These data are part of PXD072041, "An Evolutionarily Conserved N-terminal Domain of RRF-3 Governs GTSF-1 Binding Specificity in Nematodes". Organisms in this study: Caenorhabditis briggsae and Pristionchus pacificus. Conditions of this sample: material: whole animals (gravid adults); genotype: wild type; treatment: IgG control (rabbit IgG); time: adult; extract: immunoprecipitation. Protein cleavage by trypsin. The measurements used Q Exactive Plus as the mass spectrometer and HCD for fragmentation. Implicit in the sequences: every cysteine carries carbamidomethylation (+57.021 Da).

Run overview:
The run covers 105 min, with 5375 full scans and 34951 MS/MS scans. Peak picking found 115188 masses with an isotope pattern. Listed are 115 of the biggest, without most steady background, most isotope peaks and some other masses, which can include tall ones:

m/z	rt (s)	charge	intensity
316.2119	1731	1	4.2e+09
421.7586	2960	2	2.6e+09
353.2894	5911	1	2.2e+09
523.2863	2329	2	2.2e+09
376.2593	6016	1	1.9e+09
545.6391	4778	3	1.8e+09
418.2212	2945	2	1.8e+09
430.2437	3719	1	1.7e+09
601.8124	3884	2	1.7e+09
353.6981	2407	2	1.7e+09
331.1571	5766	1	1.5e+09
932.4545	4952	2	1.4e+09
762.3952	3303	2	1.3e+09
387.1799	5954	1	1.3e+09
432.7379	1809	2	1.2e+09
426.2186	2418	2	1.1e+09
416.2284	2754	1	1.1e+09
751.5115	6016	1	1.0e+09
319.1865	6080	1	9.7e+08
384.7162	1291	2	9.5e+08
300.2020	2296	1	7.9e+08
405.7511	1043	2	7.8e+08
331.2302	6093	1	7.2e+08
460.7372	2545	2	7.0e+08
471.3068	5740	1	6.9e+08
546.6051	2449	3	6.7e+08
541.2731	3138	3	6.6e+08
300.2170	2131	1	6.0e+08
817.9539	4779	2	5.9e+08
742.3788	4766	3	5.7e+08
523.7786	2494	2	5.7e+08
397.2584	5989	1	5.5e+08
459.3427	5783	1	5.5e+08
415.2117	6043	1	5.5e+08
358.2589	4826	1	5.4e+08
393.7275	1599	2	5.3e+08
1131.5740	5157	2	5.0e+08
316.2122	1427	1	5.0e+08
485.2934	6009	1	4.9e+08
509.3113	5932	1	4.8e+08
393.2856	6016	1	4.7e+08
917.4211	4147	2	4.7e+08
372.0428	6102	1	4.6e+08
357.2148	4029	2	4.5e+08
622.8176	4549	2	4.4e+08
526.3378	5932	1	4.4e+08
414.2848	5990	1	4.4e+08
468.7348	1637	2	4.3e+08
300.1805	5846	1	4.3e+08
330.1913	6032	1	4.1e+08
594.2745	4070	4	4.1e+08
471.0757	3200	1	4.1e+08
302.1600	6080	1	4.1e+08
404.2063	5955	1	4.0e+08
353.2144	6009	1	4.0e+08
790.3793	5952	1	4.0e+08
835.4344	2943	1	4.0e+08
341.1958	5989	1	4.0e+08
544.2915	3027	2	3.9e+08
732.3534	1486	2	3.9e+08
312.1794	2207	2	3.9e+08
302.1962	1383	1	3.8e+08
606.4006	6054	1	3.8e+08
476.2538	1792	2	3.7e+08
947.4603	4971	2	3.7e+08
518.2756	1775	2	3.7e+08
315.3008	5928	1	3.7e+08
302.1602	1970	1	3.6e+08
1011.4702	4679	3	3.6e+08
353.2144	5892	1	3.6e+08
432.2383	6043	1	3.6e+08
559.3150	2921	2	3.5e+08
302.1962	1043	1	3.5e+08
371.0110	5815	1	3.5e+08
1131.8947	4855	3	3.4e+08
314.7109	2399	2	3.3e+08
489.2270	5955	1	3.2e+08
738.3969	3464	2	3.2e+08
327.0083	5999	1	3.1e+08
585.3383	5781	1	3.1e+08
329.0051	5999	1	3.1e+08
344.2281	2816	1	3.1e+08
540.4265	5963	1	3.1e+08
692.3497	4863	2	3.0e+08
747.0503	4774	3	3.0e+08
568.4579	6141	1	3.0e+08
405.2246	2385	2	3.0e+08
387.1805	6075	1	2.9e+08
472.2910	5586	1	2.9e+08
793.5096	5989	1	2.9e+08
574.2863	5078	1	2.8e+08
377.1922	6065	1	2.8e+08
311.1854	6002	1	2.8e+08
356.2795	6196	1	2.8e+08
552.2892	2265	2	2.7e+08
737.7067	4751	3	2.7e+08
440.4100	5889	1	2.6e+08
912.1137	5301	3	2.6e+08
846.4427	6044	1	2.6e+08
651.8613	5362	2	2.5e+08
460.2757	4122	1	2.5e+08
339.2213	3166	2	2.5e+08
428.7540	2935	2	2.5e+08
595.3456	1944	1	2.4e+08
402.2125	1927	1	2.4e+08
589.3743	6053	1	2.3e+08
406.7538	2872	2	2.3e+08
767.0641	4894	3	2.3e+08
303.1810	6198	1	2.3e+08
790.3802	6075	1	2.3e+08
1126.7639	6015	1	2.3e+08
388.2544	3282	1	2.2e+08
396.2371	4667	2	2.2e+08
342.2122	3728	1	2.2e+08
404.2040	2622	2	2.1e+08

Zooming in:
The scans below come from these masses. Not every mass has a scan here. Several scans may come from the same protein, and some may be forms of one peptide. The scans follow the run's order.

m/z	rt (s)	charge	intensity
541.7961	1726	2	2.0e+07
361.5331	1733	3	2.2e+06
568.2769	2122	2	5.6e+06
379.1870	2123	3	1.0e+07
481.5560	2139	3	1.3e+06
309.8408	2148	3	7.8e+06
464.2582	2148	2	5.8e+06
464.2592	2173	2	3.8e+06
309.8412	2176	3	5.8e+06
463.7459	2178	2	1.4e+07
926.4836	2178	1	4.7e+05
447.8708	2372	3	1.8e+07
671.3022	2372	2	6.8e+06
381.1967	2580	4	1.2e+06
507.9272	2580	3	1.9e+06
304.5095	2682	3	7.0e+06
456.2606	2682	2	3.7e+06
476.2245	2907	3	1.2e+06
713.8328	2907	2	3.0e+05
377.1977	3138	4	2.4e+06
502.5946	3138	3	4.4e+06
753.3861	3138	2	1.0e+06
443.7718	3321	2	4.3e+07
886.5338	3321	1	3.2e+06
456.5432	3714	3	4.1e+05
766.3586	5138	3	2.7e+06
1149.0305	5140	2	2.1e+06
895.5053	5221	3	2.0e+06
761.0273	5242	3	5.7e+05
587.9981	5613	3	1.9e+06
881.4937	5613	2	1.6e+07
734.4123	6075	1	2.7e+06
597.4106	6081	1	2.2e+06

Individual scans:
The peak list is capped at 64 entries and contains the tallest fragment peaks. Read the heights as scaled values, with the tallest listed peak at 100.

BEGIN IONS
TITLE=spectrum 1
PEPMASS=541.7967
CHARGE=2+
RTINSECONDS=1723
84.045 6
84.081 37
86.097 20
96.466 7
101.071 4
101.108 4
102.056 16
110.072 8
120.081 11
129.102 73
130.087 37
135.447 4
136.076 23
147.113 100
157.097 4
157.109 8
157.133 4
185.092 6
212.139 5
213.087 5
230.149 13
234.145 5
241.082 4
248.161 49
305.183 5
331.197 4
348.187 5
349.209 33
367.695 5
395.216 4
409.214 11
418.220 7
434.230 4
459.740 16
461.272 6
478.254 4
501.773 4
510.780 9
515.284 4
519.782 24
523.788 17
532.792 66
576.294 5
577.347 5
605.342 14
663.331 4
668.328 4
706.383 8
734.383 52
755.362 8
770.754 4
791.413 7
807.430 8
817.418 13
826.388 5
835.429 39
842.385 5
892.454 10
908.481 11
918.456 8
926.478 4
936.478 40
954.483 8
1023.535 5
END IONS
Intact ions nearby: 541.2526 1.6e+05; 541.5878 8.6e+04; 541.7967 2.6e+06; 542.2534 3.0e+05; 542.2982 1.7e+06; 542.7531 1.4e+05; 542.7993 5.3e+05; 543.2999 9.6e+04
Plausible peptides: {"RLSTFETTK": 0.99}
Assignments: 84.045 imm E-H2O | 84.081 imm K-NH3 | 86.097 imm L/I | 101.108 imm K | 102.056 imm E | 120.081 imm F | 129.102 y1-H2O | 130.087 y1-NH3 | 147.113 y1 | 230.149 y2-H2O | 248.161 y2 | 331.197 y3-H2O | 349.209 y3 | 367.695 b6++ | 409.214 b7-H2O++ | 418.220 b7++ | 459.740 b8-H2O++ | 478.254 y4 | 532.792 prec-H2O++ | 577.347 a5 | 605.342 b5 | 734.383 b6 | 817.418 b7-H2O | 835.429 b7 | 908.481 y8-H2O | 926.478 y8 | 936.478 b8

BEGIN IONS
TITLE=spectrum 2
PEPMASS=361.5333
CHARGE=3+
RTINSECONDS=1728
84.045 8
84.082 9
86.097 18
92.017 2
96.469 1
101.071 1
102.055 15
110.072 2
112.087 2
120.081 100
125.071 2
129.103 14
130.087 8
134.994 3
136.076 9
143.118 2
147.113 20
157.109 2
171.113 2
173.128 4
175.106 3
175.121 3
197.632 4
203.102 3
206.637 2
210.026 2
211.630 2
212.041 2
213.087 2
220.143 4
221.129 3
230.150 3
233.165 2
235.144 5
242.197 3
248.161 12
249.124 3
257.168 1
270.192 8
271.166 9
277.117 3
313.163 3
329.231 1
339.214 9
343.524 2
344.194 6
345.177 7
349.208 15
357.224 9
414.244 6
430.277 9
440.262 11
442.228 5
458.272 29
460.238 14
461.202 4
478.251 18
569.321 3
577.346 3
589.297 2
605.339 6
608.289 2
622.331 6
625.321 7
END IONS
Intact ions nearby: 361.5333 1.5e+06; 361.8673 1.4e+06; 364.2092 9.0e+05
The same neutral mass as scan 1, in a different charge state and at about the same time. The peaks in common include scan 1's b5, y1, y2, y3 and y4.
Plausible peptides: {"RLSTFETTK": 0.99}
Assignments: 84.045 imm E-H2O | 84.082 imm K-NH3 | 86.097 imm L/I | 102.055 imm E | 112.087 imm R-NH3 | 120.081 imm F | 129.103 y1-H2O | 130.087 y1-NH3 | 147.113 y1 | 175.106 y3++ | 203.102 int(TT) | 221.129 b4-NH3++ | 230.150 y2-H2O | 242.197 a2 | 248.161 y2 | 249.124 int(TF) | 270.192 b2 | 277.117 int(FE) | 313.163 y5++ | 329.231 a3 | 339.214 b3-H2O | 349.208 y3 | 357.224 b3 | 430.277 a4 | 440.262 b4-H2O | 458.272 b4 | 460.238 y4-H2O | 478.251 y4 | 577.346 a5 | 605.339 b5 | 608.289 y5-NH3 | 625.321 y5

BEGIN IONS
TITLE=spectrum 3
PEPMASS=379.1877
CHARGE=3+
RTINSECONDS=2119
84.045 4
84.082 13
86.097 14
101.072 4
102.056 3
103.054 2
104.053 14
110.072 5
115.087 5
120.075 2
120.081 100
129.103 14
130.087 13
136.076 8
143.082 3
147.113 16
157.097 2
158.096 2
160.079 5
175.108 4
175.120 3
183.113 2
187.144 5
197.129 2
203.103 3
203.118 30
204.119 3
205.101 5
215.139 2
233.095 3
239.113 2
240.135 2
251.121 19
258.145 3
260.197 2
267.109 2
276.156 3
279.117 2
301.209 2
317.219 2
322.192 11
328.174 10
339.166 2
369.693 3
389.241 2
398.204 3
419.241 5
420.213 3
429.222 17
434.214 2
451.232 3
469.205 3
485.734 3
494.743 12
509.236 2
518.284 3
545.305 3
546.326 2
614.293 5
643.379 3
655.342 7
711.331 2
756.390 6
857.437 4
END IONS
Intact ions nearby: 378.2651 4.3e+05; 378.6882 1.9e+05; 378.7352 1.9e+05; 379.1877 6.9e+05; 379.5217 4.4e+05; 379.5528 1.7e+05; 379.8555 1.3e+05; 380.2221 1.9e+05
Plausible peptides: {"FMTTHEIEK": 0.99}
Assignments: 84.045 imm E-H2O | 84.082 imm K-NH3 | 86.097 imm L/I | 102.056 imm E | 104.053 imm M | 110.072 imm H | 120.081 imm F | 129.103 y1-H2O | 130.087 y1-NH3 | 147.113 y1 | 175.108 int(TT-CO) | 203.103 int(TT) | 205.101 int(MT-CO) | 233.095 int(MT) | 239.113 int(TH) | 251.121 a2 | 258.145 y2-H2O | 267.109 int(HE) | 276.156 y2 | 279.117 b2 | 328.174 y5++ | 369.693 y6-H2O++ | 389.241 y3 | 420.213 y7-H2O++ | 429.222 y7++ | 469.205 int(TTHE) | 485.734 y8-H2O++ | 494.743 y8++ | 509.236 int(HEIE) | 518.284 y4 | 655.342 y5 | 756.390 y6 | 857.437 y7

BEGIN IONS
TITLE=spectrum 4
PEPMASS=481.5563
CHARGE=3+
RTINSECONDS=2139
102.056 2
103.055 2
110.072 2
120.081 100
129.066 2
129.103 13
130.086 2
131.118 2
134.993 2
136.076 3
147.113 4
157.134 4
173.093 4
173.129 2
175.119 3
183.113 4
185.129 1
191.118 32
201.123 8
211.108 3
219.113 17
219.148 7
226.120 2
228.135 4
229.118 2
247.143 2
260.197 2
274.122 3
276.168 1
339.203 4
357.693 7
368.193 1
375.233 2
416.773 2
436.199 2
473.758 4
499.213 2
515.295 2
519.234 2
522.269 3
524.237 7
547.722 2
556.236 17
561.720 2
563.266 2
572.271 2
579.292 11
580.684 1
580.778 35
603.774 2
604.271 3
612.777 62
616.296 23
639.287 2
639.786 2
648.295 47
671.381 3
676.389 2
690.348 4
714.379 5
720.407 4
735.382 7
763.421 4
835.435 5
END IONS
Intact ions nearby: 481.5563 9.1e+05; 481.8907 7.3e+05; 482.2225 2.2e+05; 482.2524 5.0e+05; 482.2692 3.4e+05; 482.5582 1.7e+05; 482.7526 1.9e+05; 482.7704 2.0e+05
Plausible peptides: {"FAINREEM[+15.9949]CTR": 0.99}
Assignments: 102.056 imm E | 120.081 imm F | 157.134 int(AI-CO) | 175.119 y1 | 185.129 int(AI) | 191.118 a2 | 219.113 b2 | 228.135 int(IN) | 276.168 y2 | 436.199 y3 | 499.213 y7++ | 519.234 y4-CH4SO | 524.237 y8-CH4SO++ | 547.722 y8-NH3++ | 556.236 y8++ | 580.778 y9-CH4SO++ | 603.774 y9-H2O++ | 604.271 y9-H2O++ isotope | 612.777 y9++ | 616.296 y10-CH4SO++ | 639.287 y10-H2O++ | 639.786 y10-NH3++ | 648.295 y10++

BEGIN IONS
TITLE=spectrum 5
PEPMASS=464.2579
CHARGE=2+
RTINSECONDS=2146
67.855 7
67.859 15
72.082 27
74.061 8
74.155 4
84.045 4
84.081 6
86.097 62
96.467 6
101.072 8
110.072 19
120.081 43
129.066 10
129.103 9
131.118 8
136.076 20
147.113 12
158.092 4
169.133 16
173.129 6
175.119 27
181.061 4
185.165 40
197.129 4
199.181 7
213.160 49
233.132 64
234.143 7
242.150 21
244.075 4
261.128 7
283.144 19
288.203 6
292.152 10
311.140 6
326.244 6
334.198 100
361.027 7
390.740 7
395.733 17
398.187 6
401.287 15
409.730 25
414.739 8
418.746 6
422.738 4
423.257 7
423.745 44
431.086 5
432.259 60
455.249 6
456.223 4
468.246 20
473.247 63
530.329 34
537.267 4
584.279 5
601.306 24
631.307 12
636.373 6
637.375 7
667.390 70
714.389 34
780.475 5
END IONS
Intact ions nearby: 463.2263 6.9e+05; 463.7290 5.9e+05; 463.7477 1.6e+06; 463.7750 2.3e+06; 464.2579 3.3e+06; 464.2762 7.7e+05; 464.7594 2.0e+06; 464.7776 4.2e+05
Plausible peptides: {"M[+15.9949]IHELLR": 0.99}
Assignments: 84.045 imm E-H2O | 86.097 imm L/I | 110.072 imm H | 158.092 y1-NH3 | 175.119 y1 | 197.129 b2-CH4SO | 233.132 a2 | 261.128 b2 | 288.203 y2 | 334.198 y5++ | 390.740 y6++ | 398.187 b3 | 401.287 y3 | 432.259 prec-CH4SO++ | 455.249 prec-H2O++ | 530.329 y4 | 667.390 y5 | 780.475 y6
Probably co-isolated: VLIQPSNR, 2+, precursor 463.77. Ions: 213.160 b2 | 326.244 b3 | 473.247 y4 | 601.306 y5 | 714.389 y6

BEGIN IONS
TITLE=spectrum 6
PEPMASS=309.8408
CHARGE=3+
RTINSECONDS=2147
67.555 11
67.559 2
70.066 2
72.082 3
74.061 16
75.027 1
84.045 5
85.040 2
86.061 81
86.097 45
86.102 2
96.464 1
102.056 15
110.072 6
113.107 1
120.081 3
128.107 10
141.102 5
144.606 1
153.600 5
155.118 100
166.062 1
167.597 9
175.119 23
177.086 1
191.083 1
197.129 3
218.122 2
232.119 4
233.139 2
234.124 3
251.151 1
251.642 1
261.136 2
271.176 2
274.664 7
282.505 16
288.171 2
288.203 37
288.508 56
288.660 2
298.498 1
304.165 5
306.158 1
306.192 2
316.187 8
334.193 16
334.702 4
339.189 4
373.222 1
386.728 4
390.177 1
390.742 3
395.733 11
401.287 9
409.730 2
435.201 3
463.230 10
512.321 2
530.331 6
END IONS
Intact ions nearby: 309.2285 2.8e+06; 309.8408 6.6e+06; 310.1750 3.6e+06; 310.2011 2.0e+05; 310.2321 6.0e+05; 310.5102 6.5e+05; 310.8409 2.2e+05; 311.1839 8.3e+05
Same neutral mass as scan 5, at another charge and at about the same time. Recurring here: scan 5's y1, y2, y3, y4 and y6++.
Plausible peptides: {"M[+15.9949]IHELLR": 0.99}
Assignments: 84.045 imm E-H2O | 86.097 imm L/I | 102.056 imm E | 110.072 imm H | 144.606 y2++ | 175.119 y1 | 197.129 b2-CH4SO | 271.176 y2-NH3 | 288.203 y2 | 288.508 prec-CH4SO+++ | 304.165 prec-NH3+++ | 390.742 y6++ | 401.287 y3 | 463.230 b4-CH4SO | 512.321 y4-H2O | 530.331 y4

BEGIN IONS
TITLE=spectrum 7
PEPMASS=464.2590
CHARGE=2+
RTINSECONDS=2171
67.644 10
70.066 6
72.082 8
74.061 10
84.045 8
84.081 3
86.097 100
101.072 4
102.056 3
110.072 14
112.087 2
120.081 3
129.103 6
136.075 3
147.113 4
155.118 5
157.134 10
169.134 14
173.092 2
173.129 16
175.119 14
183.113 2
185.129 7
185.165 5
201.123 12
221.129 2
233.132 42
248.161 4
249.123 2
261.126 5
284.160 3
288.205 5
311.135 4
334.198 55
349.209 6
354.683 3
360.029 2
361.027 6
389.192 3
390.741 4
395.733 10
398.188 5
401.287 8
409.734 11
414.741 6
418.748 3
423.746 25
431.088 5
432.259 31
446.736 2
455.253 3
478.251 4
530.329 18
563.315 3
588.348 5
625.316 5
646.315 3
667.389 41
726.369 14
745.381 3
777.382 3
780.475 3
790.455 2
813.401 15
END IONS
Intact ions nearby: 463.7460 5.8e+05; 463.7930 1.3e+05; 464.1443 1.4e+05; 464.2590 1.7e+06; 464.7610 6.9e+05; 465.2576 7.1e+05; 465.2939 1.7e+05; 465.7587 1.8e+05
Same precursor as scan 5 and at about the same time. Shared peaks include scan 5's y1, y2, y3, y4, y5, y5++, y6 and y6++.
Plausible peptides: {"M[+15.9949]IHELLR": 0.99}
Assignments: 84.045 imm E-H2O | 86.097 imm L/I | 102.056 imm E | 110.072 imm H | 112.087 imm R-NH3 | 175.119 y1 | 233.132 a2 | 261.126 b2 | 288.205 y2 | 334.198 y5++ | 390.741 y6++ | 398.188 b3 | 401.287 y3 | 432.259 prec-CH4SO++ | 455.253 prec-H2O++ | 530.329 y4 | 667.389 y5 | 780.475 y6

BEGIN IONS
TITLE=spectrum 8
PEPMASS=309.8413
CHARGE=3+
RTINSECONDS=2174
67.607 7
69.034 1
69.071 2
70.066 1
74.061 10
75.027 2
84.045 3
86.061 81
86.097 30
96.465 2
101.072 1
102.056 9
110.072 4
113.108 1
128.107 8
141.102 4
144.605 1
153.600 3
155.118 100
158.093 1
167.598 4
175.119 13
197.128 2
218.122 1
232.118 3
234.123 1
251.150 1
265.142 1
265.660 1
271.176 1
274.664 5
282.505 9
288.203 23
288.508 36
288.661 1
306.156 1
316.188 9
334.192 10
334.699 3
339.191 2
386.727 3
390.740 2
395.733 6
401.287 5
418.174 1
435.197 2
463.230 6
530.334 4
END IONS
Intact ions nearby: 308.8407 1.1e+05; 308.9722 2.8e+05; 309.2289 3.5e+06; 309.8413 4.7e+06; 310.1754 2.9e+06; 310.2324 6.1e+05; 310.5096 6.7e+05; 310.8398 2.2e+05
The same neutral mass as scan 5, at another charge and at about the same time. The peaks in common include that scan's y1, y2, y3, y4 and y6++.
Plausible peptides: {"M[+15.9949]IHELLR": 0.99}
Assignments: 84.045 imm E-H2O | 86.097 imm L/I | 102.056 imm E | 110.072 imm H | 144.605 y2++ | 158.093 y1-NH3 | 175.119 y1 | 197.128 b2-CH4SO | 271.176 y2-NH3 | 288.203 y2 | 288.508 prec-CH4SO+++ | 390.740 y6++ | 401.287 y3 | 463.230 b4-CH4SO | 530.334 y4

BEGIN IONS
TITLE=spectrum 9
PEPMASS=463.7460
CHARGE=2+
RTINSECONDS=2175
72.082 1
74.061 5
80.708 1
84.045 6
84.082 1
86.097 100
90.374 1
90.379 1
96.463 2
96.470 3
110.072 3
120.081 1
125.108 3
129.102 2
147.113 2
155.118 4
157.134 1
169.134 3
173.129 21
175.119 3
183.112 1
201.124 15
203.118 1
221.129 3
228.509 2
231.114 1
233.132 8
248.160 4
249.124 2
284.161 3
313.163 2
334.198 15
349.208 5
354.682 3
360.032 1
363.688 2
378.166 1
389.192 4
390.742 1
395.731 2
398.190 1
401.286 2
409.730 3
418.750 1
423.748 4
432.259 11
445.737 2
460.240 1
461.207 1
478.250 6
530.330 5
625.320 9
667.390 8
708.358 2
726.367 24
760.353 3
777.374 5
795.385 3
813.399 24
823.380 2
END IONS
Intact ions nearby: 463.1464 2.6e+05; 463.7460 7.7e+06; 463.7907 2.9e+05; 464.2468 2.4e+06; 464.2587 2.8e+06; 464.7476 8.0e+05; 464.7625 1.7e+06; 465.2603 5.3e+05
Compared with scan 2, this peptide measures about 156.10 Da lighter. Recurring here: scan 2's y1, y2, y3, y4, y5 and y5++. Moved by the same mass: scan 2's b3 to 201.124 (b2 here).
Plausible peptides: {"LSTFETTK": 0.99}
Assignments: 74.061 imm T | 84.045 imm E-H2O | 84.082 imm K-NH3 | 86.097 imm L/I | 120.081 imm F | 129.102 y1-H2O | 147.113 y1 | 173.129 a2 | 183.112 b2-H2O | 201.124 b2 | 221.129 int(TF-CO) | 231.114 y4-NH3++ | 248.160 y2 | 249.124 int(TF) | 284.161 b3-H2O | 313.163 y5++ | 349.208 y3 | 354.682 y6-H2O++ | 363.688 y6++ | 378.166 int(TFE) | 460.240 y4-H2O | 478.250 y4 | 625.320 y5 | 708.358 y6-H2O | 726.367 y6 | 795.385 y7-H2O | 813.399 y7

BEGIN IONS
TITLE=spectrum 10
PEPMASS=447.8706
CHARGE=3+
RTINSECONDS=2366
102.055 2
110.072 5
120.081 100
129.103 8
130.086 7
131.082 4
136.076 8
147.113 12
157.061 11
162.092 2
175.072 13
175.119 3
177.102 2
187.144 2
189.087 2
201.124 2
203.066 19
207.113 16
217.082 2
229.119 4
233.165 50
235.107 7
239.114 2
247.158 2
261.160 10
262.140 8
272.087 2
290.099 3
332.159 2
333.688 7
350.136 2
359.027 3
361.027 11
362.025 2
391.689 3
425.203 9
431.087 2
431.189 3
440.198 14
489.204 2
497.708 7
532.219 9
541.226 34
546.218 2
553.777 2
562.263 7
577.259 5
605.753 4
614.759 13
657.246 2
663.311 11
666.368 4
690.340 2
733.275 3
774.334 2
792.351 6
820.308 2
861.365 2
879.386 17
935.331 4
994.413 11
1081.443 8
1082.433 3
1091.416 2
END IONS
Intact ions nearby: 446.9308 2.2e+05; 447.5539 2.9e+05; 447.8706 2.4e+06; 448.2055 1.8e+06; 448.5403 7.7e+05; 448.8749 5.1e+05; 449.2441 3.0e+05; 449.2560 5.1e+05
Plausible peptides: {"LFSDSETHYDK": 0.99}
Assignments: 102.055 imm E | 110.072 imm H | 120.081 imm F | 129.103 y1-H2O | 130.086 y1-NH3 | 136.076 imm Y | 147.113 y1 | 175.072 int(SD-CO) | 189.087 int(SE-CO) | 203.066 int(SD) | 207.113 int(FS-CO) | 217.082 int(SE) | 233.165 a2 | 235.107 int(FS) | 239.114 int(TH) | 261.160 b2 | 262.140 y2 | 272.087 int(SDS-H2O) | 290.099 int(SDS) | 332.159 y5++ | 350.136 int(FSD) | 425.203 y3 | 431.189 y7-H2O++ | 440.198 y7++ | 497.708 y8++ | 532.219 y9-H2O++ | 541.226 y9++ | 562.263 y4 | 605.753 y10-H2O++ | 614.759 y10++ | 663.311 y5 | 792.351 y6 | 879.386 y7 | 994.413 y8 | 1081.443 y9

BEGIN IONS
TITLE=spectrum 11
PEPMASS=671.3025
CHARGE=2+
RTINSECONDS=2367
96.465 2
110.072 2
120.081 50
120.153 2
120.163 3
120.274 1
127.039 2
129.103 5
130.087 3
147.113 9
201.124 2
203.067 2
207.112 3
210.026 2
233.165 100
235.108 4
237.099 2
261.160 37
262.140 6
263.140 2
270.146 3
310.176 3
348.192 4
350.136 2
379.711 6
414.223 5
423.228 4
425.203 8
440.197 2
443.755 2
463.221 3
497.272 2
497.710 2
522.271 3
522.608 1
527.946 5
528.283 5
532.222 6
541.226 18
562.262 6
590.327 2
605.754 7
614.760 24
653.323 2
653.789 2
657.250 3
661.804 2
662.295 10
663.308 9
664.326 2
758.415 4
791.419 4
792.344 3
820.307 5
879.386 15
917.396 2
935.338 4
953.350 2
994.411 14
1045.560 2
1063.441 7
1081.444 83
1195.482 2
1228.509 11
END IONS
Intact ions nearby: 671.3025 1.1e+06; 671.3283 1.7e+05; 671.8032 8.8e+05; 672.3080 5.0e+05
Same neutral mass as scan 10, at another charge and at about the same time. Shared peaks include that scan's y6, y7, y7++, y8, y8++, y9, y9++ and y10++.
Plausible peptides: {"LFSDSETHYDK": 0.99}
Assignments: 110.072 imm H | 120.081 imm F | 129.103 y1-H2O | 130.087 y1-NH3 | 147.113 y1 | 203.067 int(SD) | 207.112 int(FS-CO) | 233.165 a2 | 235.108 int(FS) | 261.160 b2 | 262.140 y2 | 348.192 b3 | 350.136 int(FSD) | 425.203 y3 | 440.197 y7++ | 463.221 b4 | 497.710 y8++ | 532.222 y9-H2O++ | 541.226 y9++ | 562.262 y4 | 605.754 y10-H2O++ | 614.760 y10++ | 662.295 prec-H2O++ | 663.308 y5 | 792.344 y6 | 879.386 y7 | 917.396 b8 | 994.411 y8 | 1063.441 y9-H2O | 1081.444 y9 | 1195.482 b10 | 1228.509 y10

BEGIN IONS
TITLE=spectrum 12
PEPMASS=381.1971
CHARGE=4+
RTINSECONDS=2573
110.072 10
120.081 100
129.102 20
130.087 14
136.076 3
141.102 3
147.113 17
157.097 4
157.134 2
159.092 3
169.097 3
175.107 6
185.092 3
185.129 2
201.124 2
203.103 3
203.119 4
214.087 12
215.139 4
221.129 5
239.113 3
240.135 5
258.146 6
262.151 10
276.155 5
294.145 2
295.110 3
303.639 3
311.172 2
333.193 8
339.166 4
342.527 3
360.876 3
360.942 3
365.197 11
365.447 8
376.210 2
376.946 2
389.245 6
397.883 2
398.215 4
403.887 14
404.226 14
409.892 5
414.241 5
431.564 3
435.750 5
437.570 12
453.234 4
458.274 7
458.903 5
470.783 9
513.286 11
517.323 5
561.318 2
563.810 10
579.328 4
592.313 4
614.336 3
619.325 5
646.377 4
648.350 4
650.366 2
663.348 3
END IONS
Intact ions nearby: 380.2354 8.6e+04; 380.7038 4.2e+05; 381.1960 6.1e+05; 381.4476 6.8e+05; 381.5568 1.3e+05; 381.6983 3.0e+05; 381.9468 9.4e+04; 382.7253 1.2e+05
Plausible peptides: {"FM[+15.9949]TTHEIEKLEK": 0.99}
Assignments: 110.072 imm H | 120.081 imm F | 129.102 y1-H2O | 130.087 y1-NH3 | 147.113 y1 | 175.107 int(TT-CO) | 185.092 int(TT-H2O) | 203.103 int(TT) | 239.113 int(TH) | 258.146 y2-H2O | 276.155 y2 | 295.110 b2 | 342.527 y8+++ | 365.197 prec-CH4SO++++ | 365.447 prec-CH4SO++++ isotope | 376.210 y9+++ | 409.892 y10+++ | 435.750 y7-H2O++ | 458.903 y11+++ | 513.286 y8++ | 563.810 y9++ | 614.336 y10++ | 646.377 y5

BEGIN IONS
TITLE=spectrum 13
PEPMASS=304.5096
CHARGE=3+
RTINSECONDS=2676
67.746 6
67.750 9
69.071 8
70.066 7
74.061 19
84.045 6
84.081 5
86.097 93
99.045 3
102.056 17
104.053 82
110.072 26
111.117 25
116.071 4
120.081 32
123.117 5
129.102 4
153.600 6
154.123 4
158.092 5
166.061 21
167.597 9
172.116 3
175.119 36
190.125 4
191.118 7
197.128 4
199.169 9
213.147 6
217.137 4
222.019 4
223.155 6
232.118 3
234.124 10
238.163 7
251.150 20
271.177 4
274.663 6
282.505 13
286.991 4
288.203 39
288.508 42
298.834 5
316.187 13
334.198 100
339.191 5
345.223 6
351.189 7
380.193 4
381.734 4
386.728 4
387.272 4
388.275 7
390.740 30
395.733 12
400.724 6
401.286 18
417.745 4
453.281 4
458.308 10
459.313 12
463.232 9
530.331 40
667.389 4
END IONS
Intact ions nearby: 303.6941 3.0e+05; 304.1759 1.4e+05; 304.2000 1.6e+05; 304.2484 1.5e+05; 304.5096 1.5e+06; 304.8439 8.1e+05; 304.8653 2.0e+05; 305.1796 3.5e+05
Relative to scan 6, the neutral mass is about 15.99 Da lighter. Shared peaks include that scan's y1, y2, y3, y4 and y6++.
Plausible peptides: {"MIHELLR": 0.99}
Assignments: 84.045 imm E-H2O | 86.097 imm L/I | 102.056 imm E | 104.053 imm M | 110.072 imm H | 158.092 y1-NH3 | 175.119 y1 | 217.137 a2 | 223.155 int(IH-CO) | 251.150 int(IH) | 271.177 y2-NH3 | 288.203 y2 | 298.834 prec-NH3+++ | 334.198 y5++ | 380.193 int(IHE) | 381.734 y6-H2O++ | 390.740 y6++ | 401.286 y3 | 530.331 y4 | 667.389 y5

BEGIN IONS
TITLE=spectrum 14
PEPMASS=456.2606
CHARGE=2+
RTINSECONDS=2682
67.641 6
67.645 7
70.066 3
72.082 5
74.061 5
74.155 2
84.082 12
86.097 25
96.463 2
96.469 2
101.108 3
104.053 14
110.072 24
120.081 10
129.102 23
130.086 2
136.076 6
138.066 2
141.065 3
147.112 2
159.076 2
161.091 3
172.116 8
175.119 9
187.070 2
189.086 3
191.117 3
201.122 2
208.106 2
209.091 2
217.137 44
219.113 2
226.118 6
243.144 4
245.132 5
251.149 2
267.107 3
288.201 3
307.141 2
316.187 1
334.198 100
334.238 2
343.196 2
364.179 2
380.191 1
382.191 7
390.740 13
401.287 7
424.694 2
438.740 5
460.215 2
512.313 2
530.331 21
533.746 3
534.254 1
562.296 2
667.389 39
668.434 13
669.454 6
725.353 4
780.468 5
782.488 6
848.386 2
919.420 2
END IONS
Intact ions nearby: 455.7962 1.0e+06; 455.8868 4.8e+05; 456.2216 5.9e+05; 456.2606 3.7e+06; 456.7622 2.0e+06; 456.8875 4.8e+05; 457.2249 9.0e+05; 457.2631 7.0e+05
The same neutral mass as scan 13, at another charge and at about the same time. Recurring here: scan 13's y1, y2, y3, y4, y5, y5++ and y6++.
Plausible peptides: {"MIHELLR": 0.99}
Assignments: 86.097 imm L/I | 104.053 imm M | 110.072 imm H | 175.119 y1 | 217.137 a2 | 245.132 b2 | 251.149 int(IH) | 267.107 int(HE) | 288.201 y2 | 334.198 y5++ | 364.179 b3-H2O | 380.191 int(IHE) | 382.191 b3 | 390.740 y6++ | 401.287 y3 | 530.331 y4 | 667.389 y5 | 780.468 y6

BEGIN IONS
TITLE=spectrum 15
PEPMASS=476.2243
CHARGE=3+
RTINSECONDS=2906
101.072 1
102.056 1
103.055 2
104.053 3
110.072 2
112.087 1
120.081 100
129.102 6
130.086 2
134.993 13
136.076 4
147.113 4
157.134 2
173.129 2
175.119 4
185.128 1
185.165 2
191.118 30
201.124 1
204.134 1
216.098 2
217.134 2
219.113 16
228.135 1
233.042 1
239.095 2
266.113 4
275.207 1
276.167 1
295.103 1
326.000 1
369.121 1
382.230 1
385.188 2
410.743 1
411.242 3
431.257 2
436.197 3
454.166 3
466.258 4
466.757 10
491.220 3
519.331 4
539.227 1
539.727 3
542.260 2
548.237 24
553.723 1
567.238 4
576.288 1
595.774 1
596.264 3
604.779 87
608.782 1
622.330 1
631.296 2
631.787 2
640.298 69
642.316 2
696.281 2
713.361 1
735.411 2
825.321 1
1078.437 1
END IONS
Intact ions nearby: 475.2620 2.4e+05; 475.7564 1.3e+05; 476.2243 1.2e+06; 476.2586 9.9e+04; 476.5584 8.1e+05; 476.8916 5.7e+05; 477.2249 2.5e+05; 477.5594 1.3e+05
Against scan 4, the neutral mass is about 16.00 Da lighter. The peaks in common include that scan's b2, y1, y2 and y3. Moved by the same mass, divided by the ion's charge: scan 4's y7++ to 491.220, y8++ to 548.237, y9++ to 604.779, y10++ to 640.298.
Plausible peptides: {"FAINREEMCTR": 0.99}
Assignments: 102.056 imm E | 104.053 imm M | 112.087 imm R-NH3 | 120.081 imm F | 157.134 int(AI-CO) | 175.119 y1 | 185.128 int(AI) | 191.118 a2 | 219.113 b2 | 228.135 int(IN) | 276.167 y2 | 436.197 y3 | 491.220 y7++ | 539.227 y8-H2O++ | 539.727 y8-NH3++ | 548.237 y8++ | 567.238 y4 | 595.774 y9-H2O++ | 596.264 y9-NH3++ | 604.779 y9++ | 631.296 y10-H2O++ | 631.787 y10-NH3++ | 640.298 y10++ | 696.281 y5 | 825.321 y6 | 1078.437 y8-NH3

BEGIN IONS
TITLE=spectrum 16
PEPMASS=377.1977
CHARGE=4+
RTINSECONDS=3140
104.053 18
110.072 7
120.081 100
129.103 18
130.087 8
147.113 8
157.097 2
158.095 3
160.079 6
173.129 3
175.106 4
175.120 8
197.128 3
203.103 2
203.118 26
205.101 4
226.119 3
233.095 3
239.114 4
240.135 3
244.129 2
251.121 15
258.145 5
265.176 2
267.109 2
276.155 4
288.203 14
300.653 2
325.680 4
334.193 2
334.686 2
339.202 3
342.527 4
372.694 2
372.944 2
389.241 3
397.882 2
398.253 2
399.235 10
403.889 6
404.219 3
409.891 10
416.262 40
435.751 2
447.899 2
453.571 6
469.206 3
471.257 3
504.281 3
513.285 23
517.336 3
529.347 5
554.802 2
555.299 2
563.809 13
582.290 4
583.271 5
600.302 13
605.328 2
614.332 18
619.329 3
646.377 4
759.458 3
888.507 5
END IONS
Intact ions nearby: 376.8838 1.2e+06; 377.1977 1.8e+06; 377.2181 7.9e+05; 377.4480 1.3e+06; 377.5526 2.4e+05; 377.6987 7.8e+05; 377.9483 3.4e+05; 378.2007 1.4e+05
Against scan 12, this peptide measures about 16.00 Da lighter. Shared peaks include that scan's y1, y2, y5, y8++, y8+++, y9++, y10++ and y10+++. Shifted by that mass, divided by the ion's charge: scan 12's y11+++ to 453.571.
Plausible peptides: {"FMTTHEIEKLEK": 0.99}
Assignments: 104.053 imm M | 110.072 imm H | 120.081 imm F | 129.103 y1-H2O | 130.087 y1-NH3 | 147.113 y1 | 175.106 int(TT-CO) | 203.103 int(TT) | 205.101 int(MT-CO) | 233.095 int(MT) | 239.114 int(TH) | 251.121 a2 | 258.145 y2-H2O | 267.109 int(HE) | 276.155 y2 | 342.527 y8+++ | 372.694 prec-H2O++++ | 372.944 prec-NH3++++ | 389.241 y3 | 409.891 y10+++ | 435.751 y7-H2O++ | 453.571 y11+++ | 469.206 int(TTHE) | 504.281 y8-H2O++ | 513.285 y8++ | 517.336 y4 | 554.802 y9-H2O++ | 555.299 y9-NH3++ | 563.809 y9++ | 605.328 y10-H2O++ | 614.332 y10++ | 646.377 y5 | 759.458 y6 | 888.507 y7

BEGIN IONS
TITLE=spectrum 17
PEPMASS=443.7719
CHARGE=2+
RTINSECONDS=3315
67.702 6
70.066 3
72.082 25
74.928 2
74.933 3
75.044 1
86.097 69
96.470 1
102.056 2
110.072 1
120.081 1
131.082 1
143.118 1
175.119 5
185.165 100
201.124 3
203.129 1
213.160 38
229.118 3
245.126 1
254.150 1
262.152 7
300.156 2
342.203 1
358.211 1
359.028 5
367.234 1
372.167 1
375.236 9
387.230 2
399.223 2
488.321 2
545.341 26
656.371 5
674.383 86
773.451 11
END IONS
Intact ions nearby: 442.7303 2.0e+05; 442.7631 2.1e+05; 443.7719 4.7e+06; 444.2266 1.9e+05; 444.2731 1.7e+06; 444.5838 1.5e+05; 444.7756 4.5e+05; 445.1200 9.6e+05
Plausible peptides: {"LVEGIISR": 0.99}
Assignments: 72.082 imm V | 86.097 imm L/I | 102.056 imm E | 175.119 y1 | 185.165 a2 | 201.124 int(IS) | 213.160 b2 | 229.118 int(VE) | 245.126 y2-NH3 | 262.152 y2 | 300.156 int(EGI) | 342.203 b3 | 358.211 y3-NH3 | 375.236 y3 | 387.230 y7++ | 399.223 b4 | 488.321 y4 | 545.341 y5 | 656.371 y6-H2O | 674.383 y6 | 773.451 y7

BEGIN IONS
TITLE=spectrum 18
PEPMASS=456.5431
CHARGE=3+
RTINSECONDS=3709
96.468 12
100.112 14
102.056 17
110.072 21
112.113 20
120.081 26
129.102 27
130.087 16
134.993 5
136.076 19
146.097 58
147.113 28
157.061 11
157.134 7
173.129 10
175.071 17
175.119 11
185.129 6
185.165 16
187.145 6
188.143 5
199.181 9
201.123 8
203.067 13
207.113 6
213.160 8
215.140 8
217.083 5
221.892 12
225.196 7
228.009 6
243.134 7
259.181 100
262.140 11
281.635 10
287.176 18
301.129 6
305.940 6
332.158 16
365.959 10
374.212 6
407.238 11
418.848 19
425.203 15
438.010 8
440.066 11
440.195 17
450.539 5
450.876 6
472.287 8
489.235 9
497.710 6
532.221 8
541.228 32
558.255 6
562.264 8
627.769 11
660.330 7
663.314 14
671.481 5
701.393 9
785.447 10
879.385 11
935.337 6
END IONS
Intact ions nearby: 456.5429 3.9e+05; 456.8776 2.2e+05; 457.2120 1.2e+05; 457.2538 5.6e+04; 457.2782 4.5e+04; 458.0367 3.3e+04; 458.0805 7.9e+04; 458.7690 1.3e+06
Compared with scan 11, this peptide measures about 26.02 Da heavier. Recurring here: scan 11's y2, y3, y4, y5, y7, y7++, y8++ and y9++. Moved by the same mass: that scan's b2 to 287.176, b3 to 374.212, b4 to 489.235.
Plausible peptides: {"[+26.0157]-LFSDSETHYDK": 0.70, "something else": 0.30}
Assignments: 102.056 imm E | 110.072 imm H | 112.113 a1 | 120.081 imm F | 129.102 y1-H2O | 130.087 y1-NH3 | 136.076 imm Y | 147.113 y1 | 175.071 int(SD-CO) | 203.067 int(SD) | 217.083 int(SE) | 259.181 a2 | 262.140 y2 | 281.635 y4++ | 287.176 b2 | 301.129 int(HY) | 332.158 y5++ | 374.212 b3 | 425.203 y3 | 440.195 y7++ | 450.539 prec-H2O+++ | 450.876 prec-H2O+++ isotope | 489.235 b4 | 497.710 y8++ | 532.221 y9-H2O++ | 541.228 y9++ | 558.255 b5-H2O | 562.264 y4 | 663.314 y5 | 879.385 y7

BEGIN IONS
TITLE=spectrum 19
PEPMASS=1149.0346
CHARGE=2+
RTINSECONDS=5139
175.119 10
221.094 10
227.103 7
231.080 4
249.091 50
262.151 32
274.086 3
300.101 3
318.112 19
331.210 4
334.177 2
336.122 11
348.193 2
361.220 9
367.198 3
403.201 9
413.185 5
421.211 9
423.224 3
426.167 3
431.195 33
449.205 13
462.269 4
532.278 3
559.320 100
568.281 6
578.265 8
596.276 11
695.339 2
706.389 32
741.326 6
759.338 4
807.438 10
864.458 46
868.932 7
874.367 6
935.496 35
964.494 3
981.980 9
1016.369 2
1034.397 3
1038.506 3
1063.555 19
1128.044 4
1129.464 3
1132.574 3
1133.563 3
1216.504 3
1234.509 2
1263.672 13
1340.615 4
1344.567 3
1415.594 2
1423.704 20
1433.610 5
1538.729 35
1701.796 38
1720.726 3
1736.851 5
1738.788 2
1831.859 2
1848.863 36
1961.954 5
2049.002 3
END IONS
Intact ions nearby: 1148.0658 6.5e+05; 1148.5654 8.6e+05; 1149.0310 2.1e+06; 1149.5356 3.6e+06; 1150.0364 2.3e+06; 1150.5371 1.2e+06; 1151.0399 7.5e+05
Plausible peptides: {"M[+15.9949]TSIFYDCLSQAGTFPTVSR": 0.99}
Assignments: 175.119 y1 | 221.094 a2 | 231.080 b2-H2O | 249.091 b2 | 262.151 y2 | 318.112 b3-H2O | 336.122 b3 | 348.193 int(SIF) | 361.220 y3 | 403.201 int(GTFP) | 421.211 a4 | 426.167 int(FYD) | 431.195 b4-H2O | 449.205 b4 | 462.269 y4 | 532.278 y10++ | 559.320 y5 | 568.281 a5 | 578.265 b5-H2O | 596.276 b5 | 695.339 b6-CH4SO | 706.389 y6 | 741.326 b6-H2O | 759.338 b6 | 807.438 y7 | 864.458 y8 | 874.367 b7 | 935.496 y9 | 1034.397 b8 | 1063.555 y10 | 1129.464 b9-H2O | 1132.574 y11-H2O | 1133.563 y11-NH3 | 1216.504 b10-H2O | 1234.509 b10 | 1263.672 y12 | 1344.567 b11-H2O | 1415.594 b12-H2O | 1423.704 y13 | 1433.610 b12 | 1538.729 y14 | 1701.796 y15 | 1720.726 b15-H2O | 1848.863 y16 | 1961.954 y17

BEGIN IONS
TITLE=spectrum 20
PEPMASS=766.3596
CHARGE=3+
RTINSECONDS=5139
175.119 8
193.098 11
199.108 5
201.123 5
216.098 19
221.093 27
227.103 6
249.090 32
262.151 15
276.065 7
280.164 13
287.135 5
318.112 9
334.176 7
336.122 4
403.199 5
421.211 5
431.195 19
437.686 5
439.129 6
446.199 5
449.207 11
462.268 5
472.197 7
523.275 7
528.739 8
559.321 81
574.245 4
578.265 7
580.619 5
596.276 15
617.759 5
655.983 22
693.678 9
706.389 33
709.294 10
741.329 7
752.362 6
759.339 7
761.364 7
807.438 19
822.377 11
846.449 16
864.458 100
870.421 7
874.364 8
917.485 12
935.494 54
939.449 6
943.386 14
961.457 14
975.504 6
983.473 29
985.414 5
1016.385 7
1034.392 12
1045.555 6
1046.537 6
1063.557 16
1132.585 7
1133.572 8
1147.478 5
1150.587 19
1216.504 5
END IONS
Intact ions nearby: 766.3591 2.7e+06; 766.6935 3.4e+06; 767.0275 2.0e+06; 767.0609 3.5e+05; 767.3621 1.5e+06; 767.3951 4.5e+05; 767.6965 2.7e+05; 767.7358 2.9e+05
The same neutral mass as scan 19, at another charge and at about the same time. The peaks in common include that scan's y2, y4, y5, y6, y7, y8, y9 and y10.
Plausible peptides: {"M[+15.9949]TSIFYDCLSQAGTFPTVSR": 0.99}
Assignments: 175.119 y1 | 199.108 int(PT) | 201.123 int(SI) | 216.098 int(SQ) | 221.093 a2 | 249.090 b2 | 262.151 y2 | 276.065 int(DC) | 280.164 y5++ | 287.135 int(SQA) | 318.112 b3-H2O | 336.122 b3 | 403.199 int(GTFP) | 421.211 a4 | 431.195 b4-H2O | 439.129 int(YDC) | 449.207 b4 | 462.268 y4 | 523.275 y10-H2O++ | 559.321 y5 | 578.265 b5-H2O | 596.276 b5 | 706.389 y6 | 741.329 b6-H2O | 759.339 b6 | 807.438 y7 | 846.449 y8-H2O | 864.458 y8 | 874.364 b7 | 917.485 y9-H2O | 935.494 y9 | 1016.385 b8-H2O | 1034.392 b8 | 1063.557 y10 | 1132.585 y11-H2O | 1147.478 b9 | 1150.587 y11 | 1216.504 b10-H2O

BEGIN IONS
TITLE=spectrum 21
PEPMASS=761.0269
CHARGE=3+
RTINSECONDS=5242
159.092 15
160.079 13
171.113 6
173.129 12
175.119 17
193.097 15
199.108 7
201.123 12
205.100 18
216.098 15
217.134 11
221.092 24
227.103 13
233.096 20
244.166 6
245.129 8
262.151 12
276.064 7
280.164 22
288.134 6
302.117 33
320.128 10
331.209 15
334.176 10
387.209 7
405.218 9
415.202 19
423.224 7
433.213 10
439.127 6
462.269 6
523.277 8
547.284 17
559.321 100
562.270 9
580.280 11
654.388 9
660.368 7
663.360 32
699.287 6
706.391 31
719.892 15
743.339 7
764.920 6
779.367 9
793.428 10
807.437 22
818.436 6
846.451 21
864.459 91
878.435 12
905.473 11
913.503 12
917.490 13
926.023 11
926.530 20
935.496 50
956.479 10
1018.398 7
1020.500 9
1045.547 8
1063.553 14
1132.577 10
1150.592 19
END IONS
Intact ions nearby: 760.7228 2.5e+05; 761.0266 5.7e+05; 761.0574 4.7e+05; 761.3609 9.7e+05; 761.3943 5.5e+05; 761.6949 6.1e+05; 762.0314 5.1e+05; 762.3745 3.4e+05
Compared with scan 19, the neutral mass is about 16.00 Da lighter. Recurring here: that scan's y2, y4, y5, y6, y7, y8, y9 and y10. Moved by the same mass: that scan's b2 to 233.096, b3 to 320.128, b4 to 433.213, b5 to 580.280, b6 to 743.339.
Plausible peptides: {"MTSIFYDCLSQAGTFPTVSR": 0.99}
Assignments: 171.113 int(PT-CO) | 173.129 int(SI-CO) | 175.119 y1 | 199.108 int(PT) | 201.123 int(SI) | 205.100 a2 | 216.098 int(SQ) | 217.134 int(FP-CO) | 233.096 b2 | 245.129 int(FP) | 262.151 y2 | 276.064 int(DC) | 280.164 y5++ | 302.117 b3-H2O | 320.128 b3 | 405.218 a4 | 415.202 b4-H2O | 433.213 b4 | 439.127 int(YDC) | 462.269 y4 | 523.277 y10-H2O++ | 559.321 y5 | 562.270 b5-H2O | 580.280 b5 | 706.391 y6 | 743.339 b6 | 807.437 y7 | 846.451 y8-H2O | 864.459 y8 | 917.490 y9-H2O | 935.496 y9 | 1018.398 b8 | 1045.547 y10-H2O | 1063.553 y10 | 1132.577 y11-H2O | 1150.592 y11

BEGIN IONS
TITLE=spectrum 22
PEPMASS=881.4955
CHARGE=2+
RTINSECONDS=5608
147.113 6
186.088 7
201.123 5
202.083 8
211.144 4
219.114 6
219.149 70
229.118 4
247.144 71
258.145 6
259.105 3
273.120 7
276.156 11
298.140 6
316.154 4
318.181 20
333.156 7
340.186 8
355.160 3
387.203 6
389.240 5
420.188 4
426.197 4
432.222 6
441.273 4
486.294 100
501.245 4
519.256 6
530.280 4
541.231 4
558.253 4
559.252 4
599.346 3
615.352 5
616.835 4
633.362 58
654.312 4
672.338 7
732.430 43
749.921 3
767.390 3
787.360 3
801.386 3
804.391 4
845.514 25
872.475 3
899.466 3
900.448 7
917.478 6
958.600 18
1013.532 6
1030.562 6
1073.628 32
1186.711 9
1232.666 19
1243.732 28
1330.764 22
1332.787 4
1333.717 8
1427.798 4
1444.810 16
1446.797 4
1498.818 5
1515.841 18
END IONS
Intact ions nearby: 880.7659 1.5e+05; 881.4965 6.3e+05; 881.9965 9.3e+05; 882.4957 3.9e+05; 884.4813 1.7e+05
Plausible peptides: {"VFANSGLDLIVFPLEK": 0.99}
Assignments: 147.113 y1 | 186.088 int(AN) | 201.123 int(LD-CO) | 202.083 int(NS) | 211.144 int(PL) | 219.114 int(FA) | 219.149 a2 | 229.118 int(LD) | 247.144 b2 | 258.145 y2-H2O | 259.105 int(NSG) | 273.120 int(ANS) | 276.156 y2 | 318.181 b3 | 333.156 int(FAN) | 340.186 int(PLE) | 389.240 y3 | 420.188 int(FANS) | 432.222 b4 | 441.273 int(DLIV) | 486.294 y4 | 501.245 b5-H2O | 519.256 b5 | 559.252 b6-NH3 | 615.352 y5-H2O | 633.362 y5 | 672.338 b7-NH3 | 732.430 y6 | 787.360 b8-NH3 | 804.391 b8 | 845.514 y7 | 899.466 b9-H2O | 900.448 b9-NH3 | 917.478 b9 | 958.600 y8 | 1013.532 b10-NH3 | 1030.562 b10 | 1073.628 y9 | 1186.711 y10 | 1243.732 y11 | 1330.764 y12 | 1444.810 y13 | 1498.818 y14-NH3 | 1515.841 y14

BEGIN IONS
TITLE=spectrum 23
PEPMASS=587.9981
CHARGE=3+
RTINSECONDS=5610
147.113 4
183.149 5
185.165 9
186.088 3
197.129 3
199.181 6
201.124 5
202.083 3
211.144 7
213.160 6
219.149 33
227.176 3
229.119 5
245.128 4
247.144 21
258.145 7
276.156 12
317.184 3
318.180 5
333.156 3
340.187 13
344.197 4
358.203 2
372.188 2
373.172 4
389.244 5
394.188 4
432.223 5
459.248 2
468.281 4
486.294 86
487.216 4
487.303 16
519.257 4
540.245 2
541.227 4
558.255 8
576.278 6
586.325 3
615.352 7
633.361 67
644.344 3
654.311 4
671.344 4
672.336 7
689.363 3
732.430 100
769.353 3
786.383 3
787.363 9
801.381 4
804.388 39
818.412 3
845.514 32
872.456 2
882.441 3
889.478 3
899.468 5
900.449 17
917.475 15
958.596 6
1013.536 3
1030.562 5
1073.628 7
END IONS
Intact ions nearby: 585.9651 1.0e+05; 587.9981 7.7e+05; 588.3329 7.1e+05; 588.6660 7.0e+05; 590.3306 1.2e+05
Same neutral mass as scan 22, at another charge and at about the same time. The peaks in common include scan 22's y2, y3, y4, y5, y6, y7, y8 and y9.
Plausible peptides: {"VFANSGLDLIVFPLEK": 0.99}
Assignments: 147.113 y1 | 183.149 int(PL-CO) | 185.165 int(IV-CO) | 186.088 int(AN) | 199.181 int(LI-CO) | 201.124 int(LD-CO) | 202.083 int(NS) | 211.144 int(PL) | 213.160 int(IV) | 219.149 a2 | 227.176 int(LI) | 229.119 int(LD) | 245.128 int(FP) | 247.144 b2 | 258.145 y2-H2O | 276.156 y2 | 317.184 y5++ | 318.180 b3 | 333.156 int(FAN) | 340.187 int(PLE) | 344.197 int(VFP) | 358.203 y6-NH3++ | 372.188 int(NSGL) | 373.172 int(SGLD) | 389.244 y3 | 432.223 b4 | 468.281 y4-H2O | 486.294 y4 | 519.257 b5 | 576.278 b6 | 615.352 y5-H2O | 633.361 y5 | 672.336 b7-NH3 | 689.363 b7 | 732.430 y6 | 786.383 b8-H2O | 787.363 b8-NH3 | 804.388 b8 | 845.514 y7 | 889.478 a9 | 899.468 b9-H2O | 900.449 b9-NH3 | 917.475 b9 | 958.596 y8 | 1013.536 b10-NH3 | 1030.562 b10 | 1073.628 y9

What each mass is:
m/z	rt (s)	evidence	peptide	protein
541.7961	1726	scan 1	RLSTFETTK	Uncharacterized protein (A0A2A6BJQ7)
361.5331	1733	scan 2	RLSTFETTK	Uncharacterized protein (A0A2A6BJQ7)
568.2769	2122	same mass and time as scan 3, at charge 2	FMTTHEIEK	Uncharacterized protein (A0A2A6BJQ7)
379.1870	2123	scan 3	FMTTHEIEK	Uncharacterized protein (A0A2A6BJQ7)
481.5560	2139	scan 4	FAINREEM[+15.9949]CTR	Uncharacterized protein (A0A2A6BJQ7)
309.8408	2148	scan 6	M[+15.9949]IHELLR	Uncharacterized protein (A0A2A6BJQ7)
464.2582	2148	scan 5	M[+15.9949]IHELLR	Uncharacterized protein (A0A2A6BJQ7)
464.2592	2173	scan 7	M[+15.9949]IHELLR	Uncharacterized protein (A0A2A6BJQ7)
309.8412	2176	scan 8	M[+15.9949]IHELLR	Uncharacterized protein (A0A2A6BJQ7)
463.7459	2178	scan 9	LSTFETTK	Uncharacterized protein (A0A2A6BJQ7)
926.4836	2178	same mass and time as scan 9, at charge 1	LSTFETTK	Uncharacterized protein (A0A2A6BJQ7)
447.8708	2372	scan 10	LFSDSETHYDK	Uncharacterized protein (A0A2A6BJQ7)
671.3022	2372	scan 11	LFSDSETHYDK	Uncharacterized protein (A0A2A6BJQ7)
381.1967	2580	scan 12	FM[+15.9949]TTHEIEKLEK	Uncharacterized protein (A0A2A6BJQ7)
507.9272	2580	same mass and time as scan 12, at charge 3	FM[+15.9949]TTHEIEKLEK	Uncharacterized protein (A0A2A6BJQ7)
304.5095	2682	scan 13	MIHELLR	Uncharacterized protein (A0A2A6BJQ7)
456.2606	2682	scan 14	MIHELLR	Uncharacterized protein (A0A2A6BJQ7)
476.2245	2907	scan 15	FAINREEMCTR	Uncharacterized protein (A0A2A6BJQ7)
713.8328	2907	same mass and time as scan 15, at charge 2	FAINREEMCTR	Uncharacterized protein (A0A2A6BJQ7)
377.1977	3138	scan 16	FMTTHEIEKLEK	Uncharacterized protein (A0A2A6BJQ7)
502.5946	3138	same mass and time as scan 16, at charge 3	FMTTHEIEKLEK	Uncharacterized protein (A0A2A6BJQ7)
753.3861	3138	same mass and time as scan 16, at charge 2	FMTTHEIEKLEK	Uncharacterized protein (A0A2A6BJQ7)
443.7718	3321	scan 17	LVEGIISR	Uncharacterized protein (A0A2A6BJQ7)
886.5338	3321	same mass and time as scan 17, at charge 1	LVEGIISR	Uncharacterized protein (A0A2A6BJQ7)
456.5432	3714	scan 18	[+26.0157]-LFSDSETHYDK (uncertain)	Uncharacterized protein (A0A2A6BJQ7), if the peptide is right
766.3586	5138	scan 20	M[+15.9949]TSIFYDCLSQAGTFPTVSR	Uncharacterized protein (A0A2A6BJQ7)
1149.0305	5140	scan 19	M[+15.9949]TSIFYDCLSQAGTFPTVSR	Uncharacterized protein (A0A2A6BJQ7)
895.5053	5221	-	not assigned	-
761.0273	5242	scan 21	MTSIFYDCLSQAGTFPTVSR	Uncharacterized protein (A0A2A6BJQ7)
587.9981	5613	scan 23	VFANSGLDLIVFPLEK	Uncharacterized protein (A0A2A6BJQ7)
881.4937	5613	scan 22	VFANSGLDLIVFPLEK	Uncharacterized protein (A0A2A6BJQ7)
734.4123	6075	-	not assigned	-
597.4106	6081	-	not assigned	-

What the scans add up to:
- Scans 1, 2, 3, 4, 5, 6, 7, 8, 9, 10, 11, 12, 13, 14, 15, 16, 17, 19, 20, 21, 22 and 23: 10 peptides of Uncharacterized protein (WBGene00277695, A0A2A6BJQ7, Pristionchus pacificus). These scans cover residues 395-406, 414-450, 465-471, 507-517, 530-540 and 546-561 of its 1660 residues. Scan 18 may belong here too.